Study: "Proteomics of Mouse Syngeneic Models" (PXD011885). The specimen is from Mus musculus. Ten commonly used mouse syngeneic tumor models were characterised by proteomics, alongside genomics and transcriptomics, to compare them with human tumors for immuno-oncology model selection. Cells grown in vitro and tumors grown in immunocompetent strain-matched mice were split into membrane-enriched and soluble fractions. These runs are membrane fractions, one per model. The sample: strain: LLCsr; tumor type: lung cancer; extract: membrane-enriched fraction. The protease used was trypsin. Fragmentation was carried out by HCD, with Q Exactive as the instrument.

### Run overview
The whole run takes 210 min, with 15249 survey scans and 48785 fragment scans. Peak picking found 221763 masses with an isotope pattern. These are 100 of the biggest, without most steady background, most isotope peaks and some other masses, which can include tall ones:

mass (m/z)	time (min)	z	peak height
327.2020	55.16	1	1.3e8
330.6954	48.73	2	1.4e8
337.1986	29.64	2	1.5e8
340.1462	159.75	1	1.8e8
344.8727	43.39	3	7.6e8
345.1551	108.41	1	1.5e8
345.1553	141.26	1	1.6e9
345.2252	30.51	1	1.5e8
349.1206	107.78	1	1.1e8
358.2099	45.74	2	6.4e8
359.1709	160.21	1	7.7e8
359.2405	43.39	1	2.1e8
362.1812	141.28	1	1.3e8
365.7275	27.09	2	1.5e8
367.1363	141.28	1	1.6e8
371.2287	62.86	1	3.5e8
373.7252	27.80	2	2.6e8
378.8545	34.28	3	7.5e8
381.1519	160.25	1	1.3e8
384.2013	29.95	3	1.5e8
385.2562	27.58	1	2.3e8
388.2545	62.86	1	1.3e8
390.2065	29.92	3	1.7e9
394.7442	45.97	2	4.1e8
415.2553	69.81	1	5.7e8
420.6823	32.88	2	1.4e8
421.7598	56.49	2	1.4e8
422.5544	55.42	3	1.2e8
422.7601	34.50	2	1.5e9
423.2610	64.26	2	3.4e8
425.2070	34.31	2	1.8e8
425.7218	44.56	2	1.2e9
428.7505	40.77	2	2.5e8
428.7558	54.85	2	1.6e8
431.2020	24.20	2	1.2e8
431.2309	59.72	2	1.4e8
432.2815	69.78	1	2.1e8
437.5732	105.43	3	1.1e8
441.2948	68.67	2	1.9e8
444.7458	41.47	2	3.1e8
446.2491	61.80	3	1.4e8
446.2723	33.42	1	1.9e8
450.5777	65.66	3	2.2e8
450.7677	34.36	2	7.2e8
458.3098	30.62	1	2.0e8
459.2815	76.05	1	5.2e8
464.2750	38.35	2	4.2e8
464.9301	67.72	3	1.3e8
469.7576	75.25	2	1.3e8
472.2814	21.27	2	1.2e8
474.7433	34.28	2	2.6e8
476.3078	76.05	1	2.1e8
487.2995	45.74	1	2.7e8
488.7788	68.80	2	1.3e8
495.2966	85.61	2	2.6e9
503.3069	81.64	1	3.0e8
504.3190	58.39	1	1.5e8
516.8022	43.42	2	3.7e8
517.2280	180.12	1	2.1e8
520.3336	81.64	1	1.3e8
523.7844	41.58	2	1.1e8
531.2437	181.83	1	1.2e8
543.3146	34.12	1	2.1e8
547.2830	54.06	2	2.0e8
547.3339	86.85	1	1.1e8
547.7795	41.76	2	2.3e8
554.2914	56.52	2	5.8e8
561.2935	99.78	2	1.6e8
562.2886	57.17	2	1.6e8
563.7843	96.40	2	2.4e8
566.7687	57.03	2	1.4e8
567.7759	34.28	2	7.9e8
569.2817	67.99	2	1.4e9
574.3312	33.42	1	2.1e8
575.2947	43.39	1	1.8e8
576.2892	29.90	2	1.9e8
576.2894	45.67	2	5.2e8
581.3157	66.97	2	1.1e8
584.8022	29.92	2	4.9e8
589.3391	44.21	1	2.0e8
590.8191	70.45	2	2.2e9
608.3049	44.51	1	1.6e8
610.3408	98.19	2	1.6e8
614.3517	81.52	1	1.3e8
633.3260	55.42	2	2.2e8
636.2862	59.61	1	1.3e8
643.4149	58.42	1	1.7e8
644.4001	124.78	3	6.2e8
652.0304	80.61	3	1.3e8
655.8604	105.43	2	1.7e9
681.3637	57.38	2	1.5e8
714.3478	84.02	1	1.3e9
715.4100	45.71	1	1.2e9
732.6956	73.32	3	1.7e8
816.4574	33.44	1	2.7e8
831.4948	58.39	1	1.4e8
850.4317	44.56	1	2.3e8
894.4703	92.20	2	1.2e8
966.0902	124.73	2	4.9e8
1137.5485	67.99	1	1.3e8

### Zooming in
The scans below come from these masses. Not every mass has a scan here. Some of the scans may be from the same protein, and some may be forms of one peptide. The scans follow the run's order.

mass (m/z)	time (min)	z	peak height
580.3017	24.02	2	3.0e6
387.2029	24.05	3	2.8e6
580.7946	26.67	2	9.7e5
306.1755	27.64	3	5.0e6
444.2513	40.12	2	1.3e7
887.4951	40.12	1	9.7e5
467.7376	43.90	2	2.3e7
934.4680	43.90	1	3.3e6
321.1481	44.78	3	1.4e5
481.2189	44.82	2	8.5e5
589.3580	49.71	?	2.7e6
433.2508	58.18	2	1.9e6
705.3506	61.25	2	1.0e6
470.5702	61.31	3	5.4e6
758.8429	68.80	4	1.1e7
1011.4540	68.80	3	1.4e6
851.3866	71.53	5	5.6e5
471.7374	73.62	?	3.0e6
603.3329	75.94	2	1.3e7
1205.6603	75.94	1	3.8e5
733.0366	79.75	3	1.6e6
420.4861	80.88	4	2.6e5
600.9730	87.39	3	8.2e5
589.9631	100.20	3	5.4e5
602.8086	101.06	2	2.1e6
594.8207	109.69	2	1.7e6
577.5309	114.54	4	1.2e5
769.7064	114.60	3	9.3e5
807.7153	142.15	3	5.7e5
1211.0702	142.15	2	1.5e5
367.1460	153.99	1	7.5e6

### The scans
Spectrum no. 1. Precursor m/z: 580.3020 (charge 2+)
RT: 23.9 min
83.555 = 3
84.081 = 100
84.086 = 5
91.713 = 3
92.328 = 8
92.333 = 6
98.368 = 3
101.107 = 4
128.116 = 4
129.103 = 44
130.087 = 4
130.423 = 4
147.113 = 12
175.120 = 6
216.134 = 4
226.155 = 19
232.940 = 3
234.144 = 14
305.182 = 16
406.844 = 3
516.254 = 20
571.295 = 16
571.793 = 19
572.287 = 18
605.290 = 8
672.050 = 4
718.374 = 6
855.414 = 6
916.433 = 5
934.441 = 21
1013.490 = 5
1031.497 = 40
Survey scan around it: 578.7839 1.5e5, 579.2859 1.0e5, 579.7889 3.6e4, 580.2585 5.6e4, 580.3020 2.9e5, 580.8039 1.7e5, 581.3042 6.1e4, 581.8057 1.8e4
Sequences that fit:
- KPSELNGEASK - 99%
Peak identities:
- immonium K-NH3, 84.081
- a1, 101.107
- y1-H2O, 129.103
- y1-NH3, 130.087
- y1, 147.113
- y2-H2O, 216.134
- b2, 226.155
- y2, 234.144
- y3, 305.182
- y10 2+, 516.254
- precursor-H2O 2+, 571.295
- precursor-NH3 2+, 571.793
- y6, 605.290
- y7, 718.374
- b8, 855.414
- y9-H2O, 916.433
- y9, 934.441
- b10, 1013.490
- y10, 1031.497

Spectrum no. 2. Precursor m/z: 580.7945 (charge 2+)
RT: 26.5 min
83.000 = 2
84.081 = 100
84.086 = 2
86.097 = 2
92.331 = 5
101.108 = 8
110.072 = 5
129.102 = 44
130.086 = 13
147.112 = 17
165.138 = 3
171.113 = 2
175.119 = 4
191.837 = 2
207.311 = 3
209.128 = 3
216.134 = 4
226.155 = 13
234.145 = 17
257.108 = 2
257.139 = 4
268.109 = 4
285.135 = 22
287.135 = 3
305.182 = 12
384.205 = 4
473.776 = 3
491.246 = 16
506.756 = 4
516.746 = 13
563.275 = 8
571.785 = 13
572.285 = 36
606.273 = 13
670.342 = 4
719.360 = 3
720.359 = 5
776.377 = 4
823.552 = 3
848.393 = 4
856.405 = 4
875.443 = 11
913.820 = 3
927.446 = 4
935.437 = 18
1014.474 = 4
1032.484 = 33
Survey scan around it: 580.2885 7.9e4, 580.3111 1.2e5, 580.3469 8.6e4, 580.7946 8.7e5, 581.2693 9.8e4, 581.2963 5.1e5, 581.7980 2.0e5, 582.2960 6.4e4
Compared with scan 1, the neutral mass is about 0.98 Da heavier. Recurring here: that scan's b2, y1, y2 and y3. Shifted by that mass: scan 1's b8 to 856.405, b10 to 1014.474, y6 to 606.273, y7 to 719.360, y9 to 935.437.
Sequences that fit:
- KPSELN[Deamidated]GEASK - 99%
Peak identities:
- immonium K-NH3, 84.081
- immonium L/I, 86.097
- a1, 101.108
- y1-H2O, 129.102
- y1-NH3, 130.086
- y1, 147.112
- b2-NH3, 209.128
- y2-H2O, 216.134
- b2, 226.155
- y2, 234.145
- y3, 305.182
- y5, 491.246
- y10 2+, 516.746
- precursor-H2O 2+, 571.785
- precursor-NH3 2+, 572.285
- y6, 606.273
- b6, 670.342
- y7, 719.360
- y8, 848.393
- b8, 856.405
- b9, 927.446
- y9, 935.437
- b10, 1014.474
- y10, 1032.484

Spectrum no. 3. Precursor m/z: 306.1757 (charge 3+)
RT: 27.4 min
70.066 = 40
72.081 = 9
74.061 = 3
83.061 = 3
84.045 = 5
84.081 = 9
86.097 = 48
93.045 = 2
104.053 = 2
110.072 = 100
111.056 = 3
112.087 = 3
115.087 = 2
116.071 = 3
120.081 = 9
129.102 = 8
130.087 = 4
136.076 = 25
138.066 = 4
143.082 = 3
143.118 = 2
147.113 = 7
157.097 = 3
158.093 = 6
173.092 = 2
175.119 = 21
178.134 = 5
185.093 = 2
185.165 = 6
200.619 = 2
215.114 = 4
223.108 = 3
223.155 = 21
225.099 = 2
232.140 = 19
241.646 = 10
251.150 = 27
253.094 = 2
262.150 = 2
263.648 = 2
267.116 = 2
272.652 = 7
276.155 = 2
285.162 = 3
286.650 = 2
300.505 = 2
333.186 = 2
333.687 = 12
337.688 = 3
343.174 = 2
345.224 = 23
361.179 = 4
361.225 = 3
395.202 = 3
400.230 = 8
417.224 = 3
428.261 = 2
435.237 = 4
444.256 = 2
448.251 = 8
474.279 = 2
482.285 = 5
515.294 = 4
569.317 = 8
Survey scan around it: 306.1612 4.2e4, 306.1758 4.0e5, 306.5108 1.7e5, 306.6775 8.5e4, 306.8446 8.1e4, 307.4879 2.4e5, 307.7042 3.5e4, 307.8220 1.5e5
Sequences that fit:
- HLPSHIGR - 99%
Peak identities:
- immonium P, 70.066
- immonium L/I, 86.097
- immonium H, 110.072
- immonium R-NH3, 112.087
- int(PS-CO), 157.097
- y1-NH3, 158.093
- y1, 175.119
- int(PS), 185.093
- y2-NH3, 215.114
- a2, 223.155
- int(SH), 225.099
- y2, 232.140
- y4 2+, 241.646
- b2, 251.150
- y5-H2O 2+, 276.155
- y5 2+, 285.162
- b5 2+, 286.650
- y6 2+, 333.687
- y3, 345.224
- int(SHIG), 395.202
- b4-H2O, 417.224
- b4, 435.237
- y4, 482.285
- y5, 569.317

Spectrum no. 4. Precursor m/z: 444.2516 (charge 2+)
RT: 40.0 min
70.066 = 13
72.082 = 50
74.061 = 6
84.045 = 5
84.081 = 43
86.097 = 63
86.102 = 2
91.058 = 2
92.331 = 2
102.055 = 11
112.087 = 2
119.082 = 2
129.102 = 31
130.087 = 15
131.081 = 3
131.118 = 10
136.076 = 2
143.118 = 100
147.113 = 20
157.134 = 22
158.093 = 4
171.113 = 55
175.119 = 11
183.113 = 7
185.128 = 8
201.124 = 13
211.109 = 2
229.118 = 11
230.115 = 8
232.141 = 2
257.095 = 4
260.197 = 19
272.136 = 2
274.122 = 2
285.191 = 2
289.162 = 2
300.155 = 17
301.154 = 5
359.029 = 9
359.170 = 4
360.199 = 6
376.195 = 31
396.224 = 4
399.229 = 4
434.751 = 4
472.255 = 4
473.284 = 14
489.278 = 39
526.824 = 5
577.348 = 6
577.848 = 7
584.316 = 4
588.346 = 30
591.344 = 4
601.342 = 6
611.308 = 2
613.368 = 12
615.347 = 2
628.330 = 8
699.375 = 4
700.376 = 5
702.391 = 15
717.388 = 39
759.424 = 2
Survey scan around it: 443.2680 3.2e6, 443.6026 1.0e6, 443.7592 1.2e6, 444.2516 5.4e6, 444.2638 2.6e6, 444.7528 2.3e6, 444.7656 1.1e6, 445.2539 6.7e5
Sequences that fit:
- AVEVISNR - 99%
Peak identities:
- immonium V, 72.082
- immonium E-H2O, 84.045
- immonium L/I, 86.097
- immonium E, 102.055
- immonium R-NH3, 112.087
- a2, 143.118
- y1-NH3, 158.093
- b2, 171.113
- y1, 175.119
- int(IS-H2O), 183.113
- int(IS), 201.124
- int(VE-H2O), 211.109
- int(VE), 229.118
- y2-NH3, 272.136
- y2, 289.162
- b3, 300.155
- y3-NH3, 359.170
- y3, 376.195
- y4-NH3, 472.255
- y4, 489.278
- y5, 588.346
- y6-H2O, 699.375
- y6, 717.388

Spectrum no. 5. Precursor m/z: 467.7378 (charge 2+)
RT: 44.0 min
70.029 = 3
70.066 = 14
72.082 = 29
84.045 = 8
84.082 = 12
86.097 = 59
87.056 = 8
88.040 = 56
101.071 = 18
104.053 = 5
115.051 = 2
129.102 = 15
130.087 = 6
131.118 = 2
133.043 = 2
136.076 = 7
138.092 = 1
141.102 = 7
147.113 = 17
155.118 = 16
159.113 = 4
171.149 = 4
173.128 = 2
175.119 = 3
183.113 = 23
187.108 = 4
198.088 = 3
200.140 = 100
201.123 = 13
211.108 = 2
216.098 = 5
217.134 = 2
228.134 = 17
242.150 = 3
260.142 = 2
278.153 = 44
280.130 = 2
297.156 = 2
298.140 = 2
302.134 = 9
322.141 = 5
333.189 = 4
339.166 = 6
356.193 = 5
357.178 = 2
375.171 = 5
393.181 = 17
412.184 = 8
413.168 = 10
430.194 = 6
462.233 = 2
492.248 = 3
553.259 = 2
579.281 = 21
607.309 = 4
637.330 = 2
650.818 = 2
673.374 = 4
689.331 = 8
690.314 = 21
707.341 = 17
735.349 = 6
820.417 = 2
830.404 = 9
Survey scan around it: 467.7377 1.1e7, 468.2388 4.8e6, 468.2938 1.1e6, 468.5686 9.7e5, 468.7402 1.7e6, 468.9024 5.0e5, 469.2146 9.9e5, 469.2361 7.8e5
Sequences that fit:
- NLQSVDMK - 99%
Peak identities:
- immonium V, 72.082
- immonium Q-NH3, 84.045
- immonium K-NH3, 84.082
- immonium L/I, 86.097
- a1, 87.056
- immonium D, 88.040
- immonium Q, 101.071
- immonium M, 104.053
- y1-H2O, 129.102
- y1-NH3, 130.087
- y1, 147.113
- int(SV-CO), 159.113
- int(SV), 187.108
- int(QS-H2O), 198.088
- a2, 200.140
- b2-NH3, 211.108
- int(QS), 216.098
- b2, 228.134
- int(LQ), 242.150
- y2-H2O, 260.142
- y2, 278.153
- int(SVD), 302.134
- b3-NH3, 339.166
- b3, 356.193
- y3-H2O, 375.171
- y3, 393.181
- int(QSVD), 430.194
- y4, 492.248
- y5, 579.281
- y6-H2O, 689.331
- y6-NH3, 690.314
- y6, 707.341
- y7, 820.417

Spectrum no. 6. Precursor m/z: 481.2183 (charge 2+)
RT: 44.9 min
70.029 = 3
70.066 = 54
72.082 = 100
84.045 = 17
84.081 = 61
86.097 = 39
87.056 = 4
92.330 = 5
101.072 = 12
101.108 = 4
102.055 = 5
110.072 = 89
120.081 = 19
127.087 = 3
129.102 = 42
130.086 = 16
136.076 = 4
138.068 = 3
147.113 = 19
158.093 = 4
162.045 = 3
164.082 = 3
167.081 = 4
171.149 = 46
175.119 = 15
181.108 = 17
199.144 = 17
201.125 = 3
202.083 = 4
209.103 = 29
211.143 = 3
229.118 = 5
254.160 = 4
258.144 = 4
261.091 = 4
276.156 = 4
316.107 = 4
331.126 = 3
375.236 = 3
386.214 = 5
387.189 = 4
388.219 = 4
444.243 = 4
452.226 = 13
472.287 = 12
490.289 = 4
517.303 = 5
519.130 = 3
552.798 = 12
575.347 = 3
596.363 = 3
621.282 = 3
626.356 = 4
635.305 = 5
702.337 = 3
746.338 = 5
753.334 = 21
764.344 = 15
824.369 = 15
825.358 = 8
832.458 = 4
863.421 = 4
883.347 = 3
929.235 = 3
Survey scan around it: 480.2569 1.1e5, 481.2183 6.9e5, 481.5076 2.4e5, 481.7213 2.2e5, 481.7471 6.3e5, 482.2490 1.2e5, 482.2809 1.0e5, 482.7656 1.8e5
Sequences that fit:
- HAWDNYR - 95%
Peak identities:
- immonium N, 87.056
- immonium H, 110.072
- immonium Y, 136.076
- y1-NH3, 158.093
- y1, 175.119
- a2, 181.108
- b2, 209.103
- y3, 452.226
- y5, 753.334
- y6, 824.369

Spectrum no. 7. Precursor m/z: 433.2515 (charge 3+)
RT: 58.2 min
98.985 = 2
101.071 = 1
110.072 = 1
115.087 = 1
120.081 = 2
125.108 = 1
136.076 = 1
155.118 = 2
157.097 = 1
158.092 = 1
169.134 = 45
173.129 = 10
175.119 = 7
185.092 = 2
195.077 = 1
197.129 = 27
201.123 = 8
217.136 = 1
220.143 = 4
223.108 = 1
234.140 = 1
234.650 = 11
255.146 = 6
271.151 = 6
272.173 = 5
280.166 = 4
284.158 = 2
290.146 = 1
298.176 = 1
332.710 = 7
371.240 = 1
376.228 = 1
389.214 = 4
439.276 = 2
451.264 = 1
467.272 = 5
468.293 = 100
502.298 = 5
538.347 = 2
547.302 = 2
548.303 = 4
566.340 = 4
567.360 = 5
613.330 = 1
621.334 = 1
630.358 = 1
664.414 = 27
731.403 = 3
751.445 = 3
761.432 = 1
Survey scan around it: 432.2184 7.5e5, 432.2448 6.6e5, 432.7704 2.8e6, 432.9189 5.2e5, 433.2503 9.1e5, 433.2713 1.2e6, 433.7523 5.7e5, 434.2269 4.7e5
Sequences that fit:
- RNPVVTQLVDR with an M+1 precursor - 90%
Peak identities:
- immonium Q, 101.071
- y1-NH3, 158.092
- y1, 175.119
- b4 2+, 234.140
- b2, 271.151
- y2, 290.146
- y3, 389.214
- a4, 439.276
- b4, 467.272
- y4, 502.298
- a5, 538.347
- b5, 566.340
- y5-NH3, 613.330
- y5, 630.358
- y6, 731.403

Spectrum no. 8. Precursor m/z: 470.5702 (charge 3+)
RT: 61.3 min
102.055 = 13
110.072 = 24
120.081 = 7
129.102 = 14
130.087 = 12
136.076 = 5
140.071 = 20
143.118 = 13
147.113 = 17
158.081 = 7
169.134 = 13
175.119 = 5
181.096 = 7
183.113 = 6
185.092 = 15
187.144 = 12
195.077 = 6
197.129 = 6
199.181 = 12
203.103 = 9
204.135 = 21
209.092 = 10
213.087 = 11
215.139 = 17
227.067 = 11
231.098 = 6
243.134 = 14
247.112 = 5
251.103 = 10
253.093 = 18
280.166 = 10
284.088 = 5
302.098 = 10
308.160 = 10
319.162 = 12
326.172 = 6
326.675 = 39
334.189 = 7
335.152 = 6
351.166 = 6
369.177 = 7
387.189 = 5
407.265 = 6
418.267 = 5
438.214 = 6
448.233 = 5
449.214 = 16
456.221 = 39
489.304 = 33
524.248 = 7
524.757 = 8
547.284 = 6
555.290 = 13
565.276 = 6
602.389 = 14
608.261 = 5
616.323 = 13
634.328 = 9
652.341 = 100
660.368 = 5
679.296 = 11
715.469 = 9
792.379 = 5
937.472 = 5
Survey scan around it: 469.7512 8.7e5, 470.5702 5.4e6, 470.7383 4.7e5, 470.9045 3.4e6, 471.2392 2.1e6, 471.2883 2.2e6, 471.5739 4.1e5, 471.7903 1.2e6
Sequences that fit:
- ETLEDGLPVHDGK - 99%
Peak identities:
- a1, 102.055
- immonium H, 110.072
- y1-H2O, 129.102
- y1-NH3, 130.087
- y1, 147.113
- int(PV-CO), 169.134
- int(TL-CO), 187.144
- int(PV), 197.129
- a2, 203.103
- y2, 204.135
- b2-H2O, 213.087
- int(TL), 215.139
- b2, 231.098
- int(LE), 243.134
- int(HD), 253.093
- int(EDG-H2O), 284.088
- int(EDG), 302.098
- y3, 319.162
- b3-H2O, 326.172
- y6 2+, 326.675
- int(PVH), 334.189
- y4-H2O, 438.214
- int(PVHD), 449.214
- y4, 456.221
- y10-H2O 2+, 524.757
- y5, 555.290
- y6-H2O, 634.328
- y6, 652.341
- y9, 937.472

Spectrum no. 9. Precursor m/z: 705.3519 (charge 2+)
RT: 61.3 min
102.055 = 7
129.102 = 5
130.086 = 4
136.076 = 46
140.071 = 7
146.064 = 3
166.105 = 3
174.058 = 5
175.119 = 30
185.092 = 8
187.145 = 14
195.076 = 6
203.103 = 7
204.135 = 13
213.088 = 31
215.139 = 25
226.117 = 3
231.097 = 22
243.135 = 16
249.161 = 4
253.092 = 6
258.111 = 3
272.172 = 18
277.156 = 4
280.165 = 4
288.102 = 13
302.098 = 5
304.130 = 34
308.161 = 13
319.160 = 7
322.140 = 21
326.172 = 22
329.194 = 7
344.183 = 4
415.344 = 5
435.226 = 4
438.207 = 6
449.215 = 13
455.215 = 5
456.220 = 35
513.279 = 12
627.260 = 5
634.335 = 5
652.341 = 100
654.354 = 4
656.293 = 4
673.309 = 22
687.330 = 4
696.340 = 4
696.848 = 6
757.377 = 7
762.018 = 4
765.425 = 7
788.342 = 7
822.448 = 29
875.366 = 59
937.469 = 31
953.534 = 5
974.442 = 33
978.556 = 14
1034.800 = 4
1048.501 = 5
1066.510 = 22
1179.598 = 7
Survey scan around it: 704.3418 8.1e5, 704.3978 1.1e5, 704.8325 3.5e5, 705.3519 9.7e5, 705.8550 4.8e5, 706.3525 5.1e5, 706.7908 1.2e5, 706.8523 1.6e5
Same neutral mass as scan 8, in a different charge state and at about the same time. Recurring here: that scan's b2, y2, y3, y4, y6 and y9.
Sequences that fit:
- ETLEDGLPVHDGK - 99%
Peak identities:
- a1, 102.055
- y1-H2O, 129.102
- y1-NH3, 130.086
- int(TL-CO), 187.145
- a2, 203.103
- y2, 204.135
- b2-H2O, 213.088
- int(TL), 215.139
- b2, 231.097
- int(LE), 243.135
- int(HD), 253.092
- int(EDG), 302.098
- y3, 319.160
- b3-H2O, 326.172
- b3, 344.183
- y4-H2O, 438.207
- int(PVHD), 449.215
- b4-H2O, 455.215
- y4, 456.220
- b6-H2O, 627.260
- y6-H2O, 634.335
- y6, 652.341
- precursor-H2O 2+, 696.340
- y7, 765.425
- y8, 822.448
- y9, 937.469
- y10-H2O, 1048.501
- y10, 1066.510
- y11, 1179.598

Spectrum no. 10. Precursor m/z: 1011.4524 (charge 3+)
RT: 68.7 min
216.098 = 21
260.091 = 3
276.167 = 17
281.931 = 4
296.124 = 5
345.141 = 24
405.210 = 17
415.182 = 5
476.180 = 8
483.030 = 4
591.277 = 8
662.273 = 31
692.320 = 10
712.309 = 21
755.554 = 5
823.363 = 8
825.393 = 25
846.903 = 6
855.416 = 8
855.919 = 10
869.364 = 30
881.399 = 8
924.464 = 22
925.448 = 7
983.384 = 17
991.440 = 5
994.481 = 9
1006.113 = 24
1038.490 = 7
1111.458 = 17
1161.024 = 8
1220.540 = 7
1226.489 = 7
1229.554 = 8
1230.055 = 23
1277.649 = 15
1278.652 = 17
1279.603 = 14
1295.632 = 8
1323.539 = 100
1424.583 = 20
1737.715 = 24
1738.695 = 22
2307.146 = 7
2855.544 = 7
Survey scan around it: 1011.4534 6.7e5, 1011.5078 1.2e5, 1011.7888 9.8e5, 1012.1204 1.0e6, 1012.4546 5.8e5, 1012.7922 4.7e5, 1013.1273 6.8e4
Sequences that fit:
- SQEMVHLVNKEPSETPDQC[Carbamidomethyl]MTADETR - 99%
Peak identities:
- b2, 216.098
- y2, 276.167
- b3, 345.141
- y3, 405.210
- int(PSET), 415.182
- b4, 476.180
- y5, 591.277
- y11 2+, 662.273
- y6, 692.320
- b6, 712.309
- y7, 823.363
- b7, 825.393
- b15-NH3 2+, 846.903
- b15 2+, 855.416
- b15 2+ iso1, 855.919
- y15 2+, 869.364
- b8, 924.464
- y8, 983.384
- b9, 1038.490
- y9, 1111.458
- y20 2+, 1161.024
- y21-H2O 2+, 1220.540
- y10, 1226.489
- y21 2+, 1229.554
- b11-H2O, 1277.649
- b11-H2O iso1, 1278.652
- b11, 1295.632
- y11, 1323.539
- y12, 1424.583
- y15, 1737.715

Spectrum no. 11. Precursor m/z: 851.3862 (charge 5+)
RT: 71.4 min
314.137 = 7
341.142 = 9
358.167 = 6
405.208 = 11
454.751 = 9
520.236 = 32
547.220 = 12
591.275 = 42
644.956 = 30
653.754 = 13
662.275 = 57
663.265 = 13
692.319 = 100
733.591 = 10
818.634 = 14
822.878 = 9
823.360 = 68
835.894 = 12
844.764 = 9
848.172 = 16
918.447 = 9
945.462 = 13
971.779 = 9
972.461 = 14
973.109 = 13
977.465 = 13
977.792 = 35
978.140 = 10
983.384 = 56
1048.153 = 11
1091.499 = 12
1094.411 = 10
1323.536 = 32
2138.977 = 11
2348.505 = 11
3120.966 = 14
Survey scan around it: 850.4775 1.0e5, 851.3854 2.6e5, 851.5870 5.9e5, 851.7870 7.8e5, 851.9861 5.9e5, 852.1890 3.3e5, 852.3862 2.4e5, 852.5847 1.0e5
Sequences that fit:
- KPSELNGEASKSQEMVHLVNKEPSET[Phospho]PDQC[Carbamidomethyl]MTADETR - 15%
- KPSELNGEASKSQEMVHLVNKEPS[Phospho]ETPDQC[Carbamidomethyl]MTADETR - 15%
- KPS[Phospho]ELNGEASKSQEMVHLVNKEPSETPDQC[Carbamidomethyl]MTADETR - 10%
- KPSELNGEASKS[Phospho]QEMVHLVNKEPSETPDQC[Carbamidomethyl]MTADETR - 10%
Peak identities, assuming the first:
- int(PSE), 314.137
- y3, 405.208
- y4, 520.236
- y9-H2O 2+, 547.220
- y5, 591.275
- y11-NH3 2+, 653.754
- y11 2+, 662.275
- y6, 692.319
- y7, 823.360
- b17-NH3 2+, 918.447
- b26 3+, 977.465
- b26 3+ iso1, 977.792
- y8, 983.384
- b28 3+, 1048.153
- y9-NH3, 1094.411
- y11, 1323.536

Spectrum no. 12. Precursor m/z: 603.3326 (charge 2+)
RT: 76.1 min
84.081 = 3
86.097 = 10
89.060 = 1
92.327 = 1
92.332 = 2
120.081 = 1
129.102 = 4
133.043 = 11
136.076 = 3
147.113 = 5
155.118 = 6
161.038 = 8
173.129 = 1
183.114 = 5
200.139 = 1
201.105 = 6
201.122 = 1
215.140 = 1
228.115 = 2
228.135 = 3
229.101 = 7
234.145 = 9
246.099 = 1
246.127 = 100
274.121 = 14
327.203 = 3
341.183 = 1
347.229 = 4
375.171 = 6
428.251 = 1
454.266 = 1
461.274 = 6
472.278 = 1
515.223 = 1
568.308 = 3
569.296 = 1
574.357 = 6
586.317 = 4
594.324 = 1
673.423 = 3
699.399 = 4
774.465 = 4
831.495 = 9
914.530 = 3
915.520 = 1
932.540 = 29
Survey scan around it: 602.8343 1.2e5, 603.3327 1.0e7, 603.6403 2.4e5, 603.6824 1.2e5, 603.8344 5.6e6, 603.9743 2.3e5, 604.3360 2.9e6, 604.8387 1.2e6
Sequences that fit:
- C[Carbamidomethyl]ITGTVLNISK - 99%
Peak identities:
- immonium K-NH3, 84.081
- immonium L/I, 86.097
- y1-H2O, 129.102
- a1, 133.043
- y1, 147.113
- int(TV-CO), 173.129
- int(TV-H2O), 183.114
- int(LN-CO), 200.139
- int(TV), 201.122
- int(IT), 215.140
- int(LN), 228.135
- y2, 234.145
- a2, 246.127
- b2, 274.121
- int(VLN), 327.203
- y3, 347.229
- b3, 375.171
- int(TVLN), 428.251
- y4, 461.274
- b5-H2O, 515.223
- y5, 574.357
- precursor-H2O 2+, 594.324
- y6, 673.423
- y7, 774.465
- y8, 831.495
- y9-H2O, 914.530
- y9-NH3, 915.520
- y9, 932.540

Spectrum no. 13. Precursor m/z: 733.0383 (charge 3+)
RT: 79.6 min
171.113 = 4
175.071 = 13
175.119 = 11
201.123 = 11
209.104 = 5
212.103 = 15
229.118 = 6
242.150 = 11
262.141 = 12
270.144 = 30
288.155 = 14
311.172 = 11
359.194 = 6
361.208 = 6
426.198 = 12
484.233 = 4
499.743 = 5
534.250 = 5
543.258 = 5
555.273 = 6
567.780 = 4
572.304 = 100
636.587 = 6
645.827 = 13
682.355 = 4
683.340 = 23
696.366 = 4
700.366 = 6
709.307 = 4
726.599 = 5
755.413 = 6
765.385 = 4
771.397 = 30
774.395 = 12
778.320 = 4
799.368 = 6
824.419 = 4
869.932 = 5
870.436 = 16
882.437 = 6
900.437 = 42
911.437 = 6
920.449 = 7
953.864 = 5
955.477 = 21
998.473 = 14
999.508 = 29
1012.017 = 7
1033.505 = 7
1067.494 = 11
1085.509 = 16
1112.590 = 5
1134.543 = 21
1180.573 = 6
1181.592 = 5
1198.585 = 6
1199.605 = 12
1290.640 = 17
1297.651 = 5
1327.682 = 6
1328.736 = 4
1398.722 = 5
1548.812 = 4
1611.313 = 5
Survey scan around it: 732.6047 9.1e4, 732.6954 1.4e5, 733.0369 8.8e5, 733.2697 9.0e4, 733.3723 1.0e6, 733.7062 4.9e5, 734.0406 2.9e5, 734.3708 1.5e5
Sequences that fit:
- SSLATMAHAQSLVEAQPNVDK - 99%
Peak identities:
- b2, 175.071
- int(SL), 201.123
- int(AH), 209.104
- int(PN), 212.103
- int(VE), 229.118
- y2, 262.141
- b3-H2O, 270.144
- b3, 288.155
- int(PNV), 311.172
- b4, 359.194
- y3, 361.208
- int(EAQP), 426.198
- b10 2+, 499.743
- b11-H2O 2+, 534.250
- b11 2+, 543.258
- y5-NH3, 555.273
- y5, 572.304
- y6-H2O, 682.355
- y6-NH3, 683.340
- y6, 700.366
- y7, 771.397
- b8, 799.368
- y8-H2O, 882.437
- y8, 900.437
- y17-NH3 2+, 911.437
- y18 2+, 955.477
- b10, 998.473
- y9, 999.508
- y19 2+, 1012.017
- b11-H2O, 1067.494
- b11, 1085.509
- y10, 1112.590
- b12-H2O, 1180.573
- b12, 1198.585
- b13, 1297.651
- y12, 1327.682
- y13, 1398.722

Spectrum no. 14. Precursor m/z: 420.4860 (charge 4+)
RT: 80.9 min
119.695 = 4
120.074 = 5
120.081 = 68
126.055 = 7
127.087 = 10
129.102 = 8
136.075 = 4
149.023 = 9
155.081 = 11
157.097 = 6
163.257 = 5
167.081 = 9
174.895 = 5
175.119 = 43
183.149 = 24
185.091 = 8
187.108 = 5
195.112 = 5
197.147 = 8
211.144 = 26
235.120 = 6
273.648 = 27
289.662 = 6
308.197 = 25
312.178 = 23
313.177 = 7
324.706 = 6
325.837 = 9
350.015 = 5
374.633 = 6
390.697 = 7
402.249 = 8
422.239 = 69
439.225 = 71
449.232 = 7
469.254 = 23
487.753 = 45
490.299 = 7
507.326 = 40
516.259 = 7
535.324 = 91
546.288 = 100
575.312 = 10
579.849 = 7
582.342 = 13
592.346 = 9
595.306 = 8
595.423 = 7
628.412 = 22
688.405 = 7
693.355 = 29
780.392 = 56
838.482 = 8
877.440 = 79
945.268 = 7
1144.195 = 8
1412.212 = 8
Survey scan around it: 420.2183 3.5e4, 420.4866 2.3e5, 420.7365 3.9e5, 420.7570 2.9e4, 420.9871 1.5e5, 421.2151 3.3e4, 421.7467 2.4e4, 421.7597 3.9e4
Sequences that fit:
- IPPLNLGPPSFPHHR - 98%
Peak identities:
- immonium F, 120.081
- int(GP-CO), 127.087
- int(GP), 155.081
- int(PS-CO), 157.097
- int(PS-H2O), 167.081
- y1, 175.119
- a2, 183.149
- int(PS), 185.091
- int(PP), 195.112
- b2, 211.144
- int(PH), 235.120
- y4 2+, 273.648
- b3, 308.197
- y2, 312.178
- y6 2+, 390.697
- int(PPLN), 422.239
- y7 2+, 439.225
- y3, 449.232
- y8 2+, 487.753
- a5, 507.326
- y9 2+, 516.259
- b5, 535.324
- y4, 546.288
- int(PPLNLG), 592.346
- b7-NH3, 688.405
- y5, 693.355
- y6, 780.392
- y7, 877.440

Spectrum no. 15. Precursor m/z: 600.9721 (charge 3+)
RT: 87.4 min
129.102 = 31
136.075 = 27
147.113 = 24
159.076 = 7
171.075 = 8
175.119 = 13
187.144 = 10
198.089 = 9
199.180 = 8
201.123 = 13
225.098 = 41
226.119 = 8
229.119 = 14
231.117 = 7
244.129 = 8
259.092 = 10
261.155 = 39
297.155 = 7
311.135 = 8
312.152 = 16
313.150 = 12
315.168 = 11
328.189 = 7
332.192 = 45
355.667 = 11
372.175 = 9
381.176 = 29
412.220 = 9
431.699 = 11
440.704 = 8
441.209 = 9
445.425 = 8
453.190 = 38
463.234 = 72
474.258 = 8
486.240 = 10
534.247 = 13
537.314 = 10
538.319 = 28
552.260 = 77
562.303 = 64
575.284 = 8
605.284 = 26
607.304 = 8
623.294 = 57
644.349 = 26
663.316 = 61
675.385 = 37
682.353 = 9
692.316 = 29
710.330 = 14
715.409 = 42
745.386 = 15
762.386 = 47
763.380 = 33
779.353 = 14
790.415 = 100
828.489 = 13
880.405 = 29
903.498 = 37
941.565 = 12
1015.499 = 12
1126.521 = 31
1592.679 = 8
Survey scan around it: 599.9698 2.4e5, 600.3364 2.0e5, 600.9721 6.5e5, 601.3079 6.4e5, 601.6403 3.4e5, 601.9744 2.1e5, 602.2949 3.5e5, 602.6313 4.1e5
Sequences that fit:
- HSPMVASSTLDIVMANK - 99%
Peak identities:
- y1-H2O, 129.102
- y1, 147.113
- int(AS), 159.076
- int(LD-CO), 201.123
- b2, 225.098
- int(LD), 229.119
- int(MV), 231.117
- y2-NH3, 244.129
- y2, 261.155
- b6 2+, 312.152
- y3-NH3, 315.168
- int(DIV), 328.189
- y3, 332.192
- b7 2+, 355.667
- b9-H2O 2+, 440.704
- b4, 453.190
- y4, 463.234
- int(PMVAS), 486.240
- b5-H2O, 534.247
- b5, 552.260
- y5, 562.303
- b6-H2O, 605.284
- b6, 623.294
- y6, 675.385
- b7-H2O, 692.316
- b7, 710.330
- b8-H2O, 779.353
- y7, 790.415
- b9-H2O, 880.405
- y8, 903.498
- b11, 1126.521

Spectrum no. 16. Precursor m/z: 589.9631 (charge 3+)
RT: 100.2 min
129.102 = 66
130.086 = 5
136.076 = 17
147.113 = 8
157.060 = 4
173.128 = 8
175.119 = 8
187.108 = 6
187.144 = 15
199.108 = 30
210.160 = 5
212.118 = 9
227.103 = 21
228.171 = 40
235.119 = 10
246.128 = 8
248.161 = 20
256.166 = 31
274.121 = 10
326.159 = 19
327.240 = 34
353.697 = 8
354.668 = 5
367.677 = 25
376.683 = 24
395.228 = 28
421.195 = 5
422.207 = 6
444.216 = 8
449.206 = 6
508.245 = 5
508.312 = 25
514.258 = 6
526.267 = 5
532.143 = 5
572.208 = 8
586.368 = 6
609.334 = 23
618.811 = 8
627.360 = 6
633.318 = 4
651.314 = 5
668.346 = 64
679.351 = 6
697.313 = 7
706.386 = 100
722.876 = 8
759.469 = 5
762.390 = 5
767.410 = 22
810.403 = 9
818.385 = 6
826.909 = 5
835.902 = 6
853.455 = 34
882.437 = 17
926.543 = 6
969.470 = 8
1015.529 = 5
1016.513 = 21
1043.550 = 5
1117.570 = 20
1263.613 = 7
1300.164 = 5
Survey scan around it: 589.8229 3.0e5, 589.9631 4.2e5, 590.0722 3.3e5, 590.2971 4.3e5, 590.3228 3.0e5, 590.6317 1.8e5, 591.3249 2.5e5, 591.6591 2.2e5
Sequences that fit:
- PESSLHTYFPSFLSR - 99%
Peak identities:
- immonium Y, 136.076
- y1, 175.119
- a2, 199.108
- b2, 227.103
- b6 2+, 326.159
- y6 2+, 353.697
- b7-H2O 2+, 367.677
- b7 2+, 376.683
- b8-H2O 2+, 449.206
- b5, 514.258
- y5, 609.334
- y10-H2O 2+, 618.811
- b6, 651.314
- b12 2+, 697.313
- y6, 706.386
- y13-H2O 2+, 762.390
- y14-H2O 2+, 826.909
- y14 2+, 835.902
- y7, 853.455
- y8, 1016.513
- y9, 1117.570

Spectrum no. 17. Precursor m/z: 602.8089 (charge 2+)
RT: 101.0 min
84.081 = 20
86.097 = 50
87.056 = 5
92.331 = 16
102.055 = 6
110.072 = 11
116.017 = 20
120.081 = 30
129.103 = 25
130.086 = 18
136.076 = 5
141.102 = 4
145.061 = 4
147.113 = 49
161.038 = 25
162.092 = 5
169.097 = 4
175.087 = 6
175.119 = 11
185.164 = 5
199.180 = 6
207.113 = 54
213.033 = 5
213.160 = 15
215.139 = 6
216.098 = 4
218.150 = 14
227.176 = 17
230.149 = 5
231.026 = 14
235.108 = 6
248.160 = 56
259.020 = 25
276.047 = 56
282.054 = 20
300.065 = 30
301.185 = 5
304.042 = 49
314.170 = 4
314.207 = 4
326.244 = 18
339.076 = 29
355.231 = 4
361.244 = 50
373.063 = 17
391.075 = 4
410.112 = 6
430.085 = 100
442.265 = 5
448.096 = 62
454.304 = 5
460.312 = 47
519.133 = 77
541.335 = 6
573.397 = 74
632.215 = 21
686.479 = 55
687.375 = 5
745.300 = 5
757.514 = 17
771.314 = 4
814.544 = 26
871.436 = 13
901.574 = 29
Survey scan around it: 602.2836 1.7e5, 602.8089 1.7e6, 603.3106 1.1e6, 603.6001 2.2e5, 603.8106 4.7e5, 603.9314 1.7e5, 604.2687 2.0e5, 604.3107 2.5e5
Sequences that fit: none found

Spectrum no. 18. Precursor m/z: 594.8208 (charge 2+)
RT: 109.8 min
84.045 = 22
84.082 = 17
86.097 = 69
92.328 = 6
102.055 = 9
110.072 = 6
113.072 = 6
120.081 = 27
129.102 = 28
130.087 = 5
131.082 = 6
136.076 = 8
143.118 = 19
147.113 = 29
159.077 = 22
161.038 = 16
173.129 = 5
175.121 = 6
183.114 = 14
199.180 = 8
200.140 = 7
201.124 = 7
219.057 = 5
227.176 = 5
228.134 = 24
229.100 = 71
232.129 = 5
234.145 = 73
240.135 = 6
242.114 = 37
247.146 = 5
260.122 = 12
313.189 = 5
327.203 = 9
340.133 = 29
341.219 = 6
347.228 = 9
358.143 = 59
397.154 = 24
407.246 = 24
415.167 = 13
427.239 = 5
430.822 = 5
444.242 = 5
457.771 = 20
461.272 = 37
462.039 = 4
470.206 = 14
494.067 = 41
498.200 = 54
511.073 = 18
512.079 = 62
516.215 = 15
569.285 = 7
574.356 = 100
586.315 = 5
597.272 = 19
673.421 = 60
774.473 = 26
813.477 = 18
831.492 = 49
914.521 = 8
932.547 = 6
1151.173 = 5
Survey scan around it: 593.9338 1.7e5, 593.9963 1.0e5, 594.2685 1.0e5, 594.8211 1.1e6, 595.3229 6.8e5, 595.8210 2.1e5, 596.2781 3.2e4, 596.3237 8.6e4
Compared with scan 12, this peptide measures about 17.02 Da lighter. The peaks in common include that scan's y2, y3, y4, y5, y6, y7, y8 and y9. Shifted by that mass: that scan's b3 to 358.143.
Sequences that fit:
- C[Pyro-carbamidomethyl]ITGTVLNISK - 75%
Peak identities:
- immonium K-NH3, 84.082
- immonium L/I, 86.097
- y1-H2O, 129.102
- y1-NH3, 130.087
- int(TG-CO), 131.082
- y1, 147.113
- int(TG), 159.077
- int(TV-CO), 173.129
- int(TV-H2O), 183.114
- int(LN-CO), 200.140
- int(TV), 201.124
- int(LN), 228.134
- a2, 229.100
- y2, 234.145
- int(TGT-H2O), 242.114
- int(TGT), 260.122
- int(VLN), 327.203
- b3-H2O, 340.133
- int(LNI), 341.219
- y3, 347.228
- b3, 358.143
- b4-H2O, 397.154
- y8-H2O 2+, 407.246
- b4, 415.167
- y4-NH3, 444.242
- y9-H2O 2+, 457.771
- y4, 461.272
- b5-H2O, 498.200
- b5, 516.215
- y5, 574.356
- b6-H2O, 597.272
- y6, 673.421
- y7, 774.473
- y8-H2O, 813.477
- y8, 831.492
- y9-H2O, 914.521
- y9, 932.547

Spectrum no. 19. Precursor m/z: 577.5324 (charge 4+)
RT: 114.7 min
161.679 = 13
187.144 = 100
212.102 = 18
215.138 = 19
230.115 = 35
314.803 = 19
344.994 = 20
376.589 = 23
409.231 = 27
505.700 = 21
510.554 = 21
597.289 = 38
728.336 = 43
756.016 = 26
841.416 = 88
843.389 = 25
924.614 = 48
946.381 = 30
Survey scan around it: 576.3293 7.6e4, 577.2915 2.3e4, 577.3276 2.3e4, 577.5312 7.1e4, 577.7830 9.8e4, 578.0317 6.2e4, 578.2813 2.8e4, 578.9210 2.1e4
Sequences that fit:
- TIIDMSSANGVDYVIMGMPHR - 90%
Peak identities:
- a2, 187.144
- b2, 215.138
- y3, 409.231
- y5, 597.289
- y6, 728.336
- y7, 841.416

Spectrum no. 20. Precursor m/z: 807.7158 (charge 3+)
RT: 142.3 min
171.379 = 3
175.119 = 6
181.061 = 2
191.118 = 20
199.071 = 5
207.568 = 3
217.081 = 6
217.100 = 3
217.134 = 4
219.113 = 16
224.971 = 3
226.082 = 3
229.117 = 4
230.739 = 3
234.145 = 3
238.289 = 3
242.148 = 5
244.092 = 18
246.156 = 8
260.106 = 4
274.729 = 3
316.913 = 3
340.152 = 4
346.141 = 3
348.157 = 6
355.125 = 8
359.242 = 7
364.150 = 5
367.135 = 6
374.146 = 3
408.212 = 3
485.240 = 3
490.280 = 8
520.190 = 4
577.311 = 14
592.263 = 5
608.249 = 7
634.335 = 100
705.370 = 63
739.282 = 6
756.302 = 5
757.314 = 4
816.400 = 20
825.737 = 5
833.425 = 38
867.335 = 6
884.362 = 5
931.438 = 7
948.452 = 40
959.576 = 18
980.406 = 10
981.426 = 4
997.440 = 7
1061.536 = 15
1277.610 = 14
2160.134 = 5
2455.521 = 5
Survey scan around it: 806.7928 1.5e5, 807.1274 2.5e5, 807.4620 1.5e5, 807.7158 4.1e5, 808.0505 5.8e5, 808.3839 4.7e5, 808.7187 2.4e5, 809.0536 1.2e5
Sequences that fit:
- AFEYNMQIFSELDQAGSMLAR - 99%
Peak identities:
- y1, 175.119
- a2, 191.118
- int(SE-H2O), 199.071
- int(SE), 217.081
- b2, 219.113
- int(LD), 229.117
- int(QI), 242.148
- int(DQ), 244.092
- y2, 246.156
- int(MQ), 260.106
- int(FSE-H2O), 346.141
- b3, 348.157
- y3, 359.242
- int(FSE), 364.150
- int(NMQ), 374.146
- y8-H2O 2+, 408.212
- y4, 490.280
- y5, 577.311
- y6, 634.335
- y7, 705.370
- b6-NH3, 739.282
- b6, 756.302
- y8-NH3, 816.400
- y8, 833.425
- b7-NH3, 867.335
- b7, 884.362
- y9-NH3, 931.438
- y9, 948.452
- b8-NH3, 980.406
- b8, 997.440
- y10, 1061.536
- y12, 1277.610

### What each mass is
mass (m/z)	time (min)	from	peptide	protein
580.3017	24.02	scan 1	KPSELNGEASK	Cd44
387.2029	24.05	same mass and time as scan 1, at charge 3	KPSELNGEASK	Cd44
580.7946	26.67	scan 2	KPSELN[Deamidated]GEASK	Cd44
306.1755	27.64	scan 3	HLPSHIGR	Rsl1d1
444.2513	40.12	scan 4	AVEVISNR	Rsl1d1
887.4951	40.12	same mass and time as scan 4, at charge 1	AVEVISNR	Rsl1d1
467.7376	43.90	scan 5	NLQSVDMK	Cd44
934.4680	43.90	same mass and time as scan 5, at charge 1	NLQSVDMK	Cd44
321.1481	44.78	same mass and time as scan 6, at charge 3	HAWDNYR	Man1a2
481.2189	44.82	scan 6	HAWDNYR	Man1a2
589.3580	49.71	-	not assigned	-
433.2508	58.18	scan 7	RNPVVTQLVDR with an M+1 precursor	Cpd
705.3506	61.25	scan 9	ETLEDGLPVHDGK	Hmox2
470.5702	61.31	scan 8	ETLEDGLPVHDGK	Hmox2
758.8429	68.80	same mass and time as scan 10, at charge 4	SQEMVHLVNKEPSETPDQC[Carbamidomethyl]MTADETR	Cd44
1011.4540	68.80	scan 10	SQEMVHLVNKEPSETPDQC[Carbamidomethyl]MTADETR	Cd44
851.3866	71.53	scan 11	KPSELNGEASKSQEMVHLVNKEPSET[Phospho]PDQC[Carbamidomethyl]MTADETR (only a guess)	Cd44, if the peptide is right
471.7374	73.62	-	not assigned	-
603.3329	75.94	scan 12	C[Carbamidomethyl]ITGTVLNISK	Rsl1d1
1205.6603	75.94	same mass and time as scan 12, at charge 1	C[Carbamidomethyl]ITGTVLNISK	Rsl1d1
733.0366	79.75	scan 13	SSLATMAHAQSLVEAQPNVDK	Ogdh
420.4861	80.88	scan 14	IPPLNLGPPSFPHHR	Man1a2
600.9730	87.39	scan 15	HSPMVASSTLDIVMANK	Rrm1
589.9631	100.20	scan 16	PESSLHTYFPSFLSR	Tmem214
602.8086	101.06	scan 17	not assigned	-
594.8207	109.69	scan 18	C[Pyro-carbamidomethyl]ITGTVLNISK (uncertain)	Rsl1d1, if the peptide is right
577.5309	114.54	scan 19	TIIDMSSANGVDYVIMGMPHR	Ogdh
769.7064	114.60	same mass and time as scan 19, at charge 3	TIIDMSSANGVDYVIMGMPHR	Ogdh
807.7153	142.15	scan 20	AFEYNMQIFSELDQAGSMLAR	Hmox2
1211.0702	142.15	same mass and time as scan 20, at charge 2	AFEYNMQIFSELDQAGSMLAR	Hmox2
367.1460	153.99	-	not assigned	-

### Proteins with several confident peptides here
- Scans 1, 2, 5 and 10: 3 peptides of CD44 antigen (Cd44, P15379). These scans cover residues 731-775 of its 778 residues. Scan 11 may belong here too.
- Scans 3, 4 and 12: 3 peptides of Ribosomal L1 domain-containing protein 1 (Rsl1d1, Q8BVY0). These scans cover residues 39-46, 163-170 and 196-206 of its 452 residues. Scan 18 may belong here too.
- Scans 6 and 14: 2 peptides of Mannosyl-oligosaccharide 1,2-alpha-mannosidase IB (Man1a2, P39098). These scans cover residues 14-28 and 190-196 of its 641 residues.
- Scans 8, 9 and 20: 2 peptides of Heme oxygenase 2 (Hmox2, O70252). These scans cover residues 225-258 of its 315 residues.
- Scans 13 and 19: 2 peptides of 2-oxoglutarate dehydrogenase complex component E1 (Ogdh, Q60597). These scans cover residues 102-122 and 292-312 of its 1023 residues.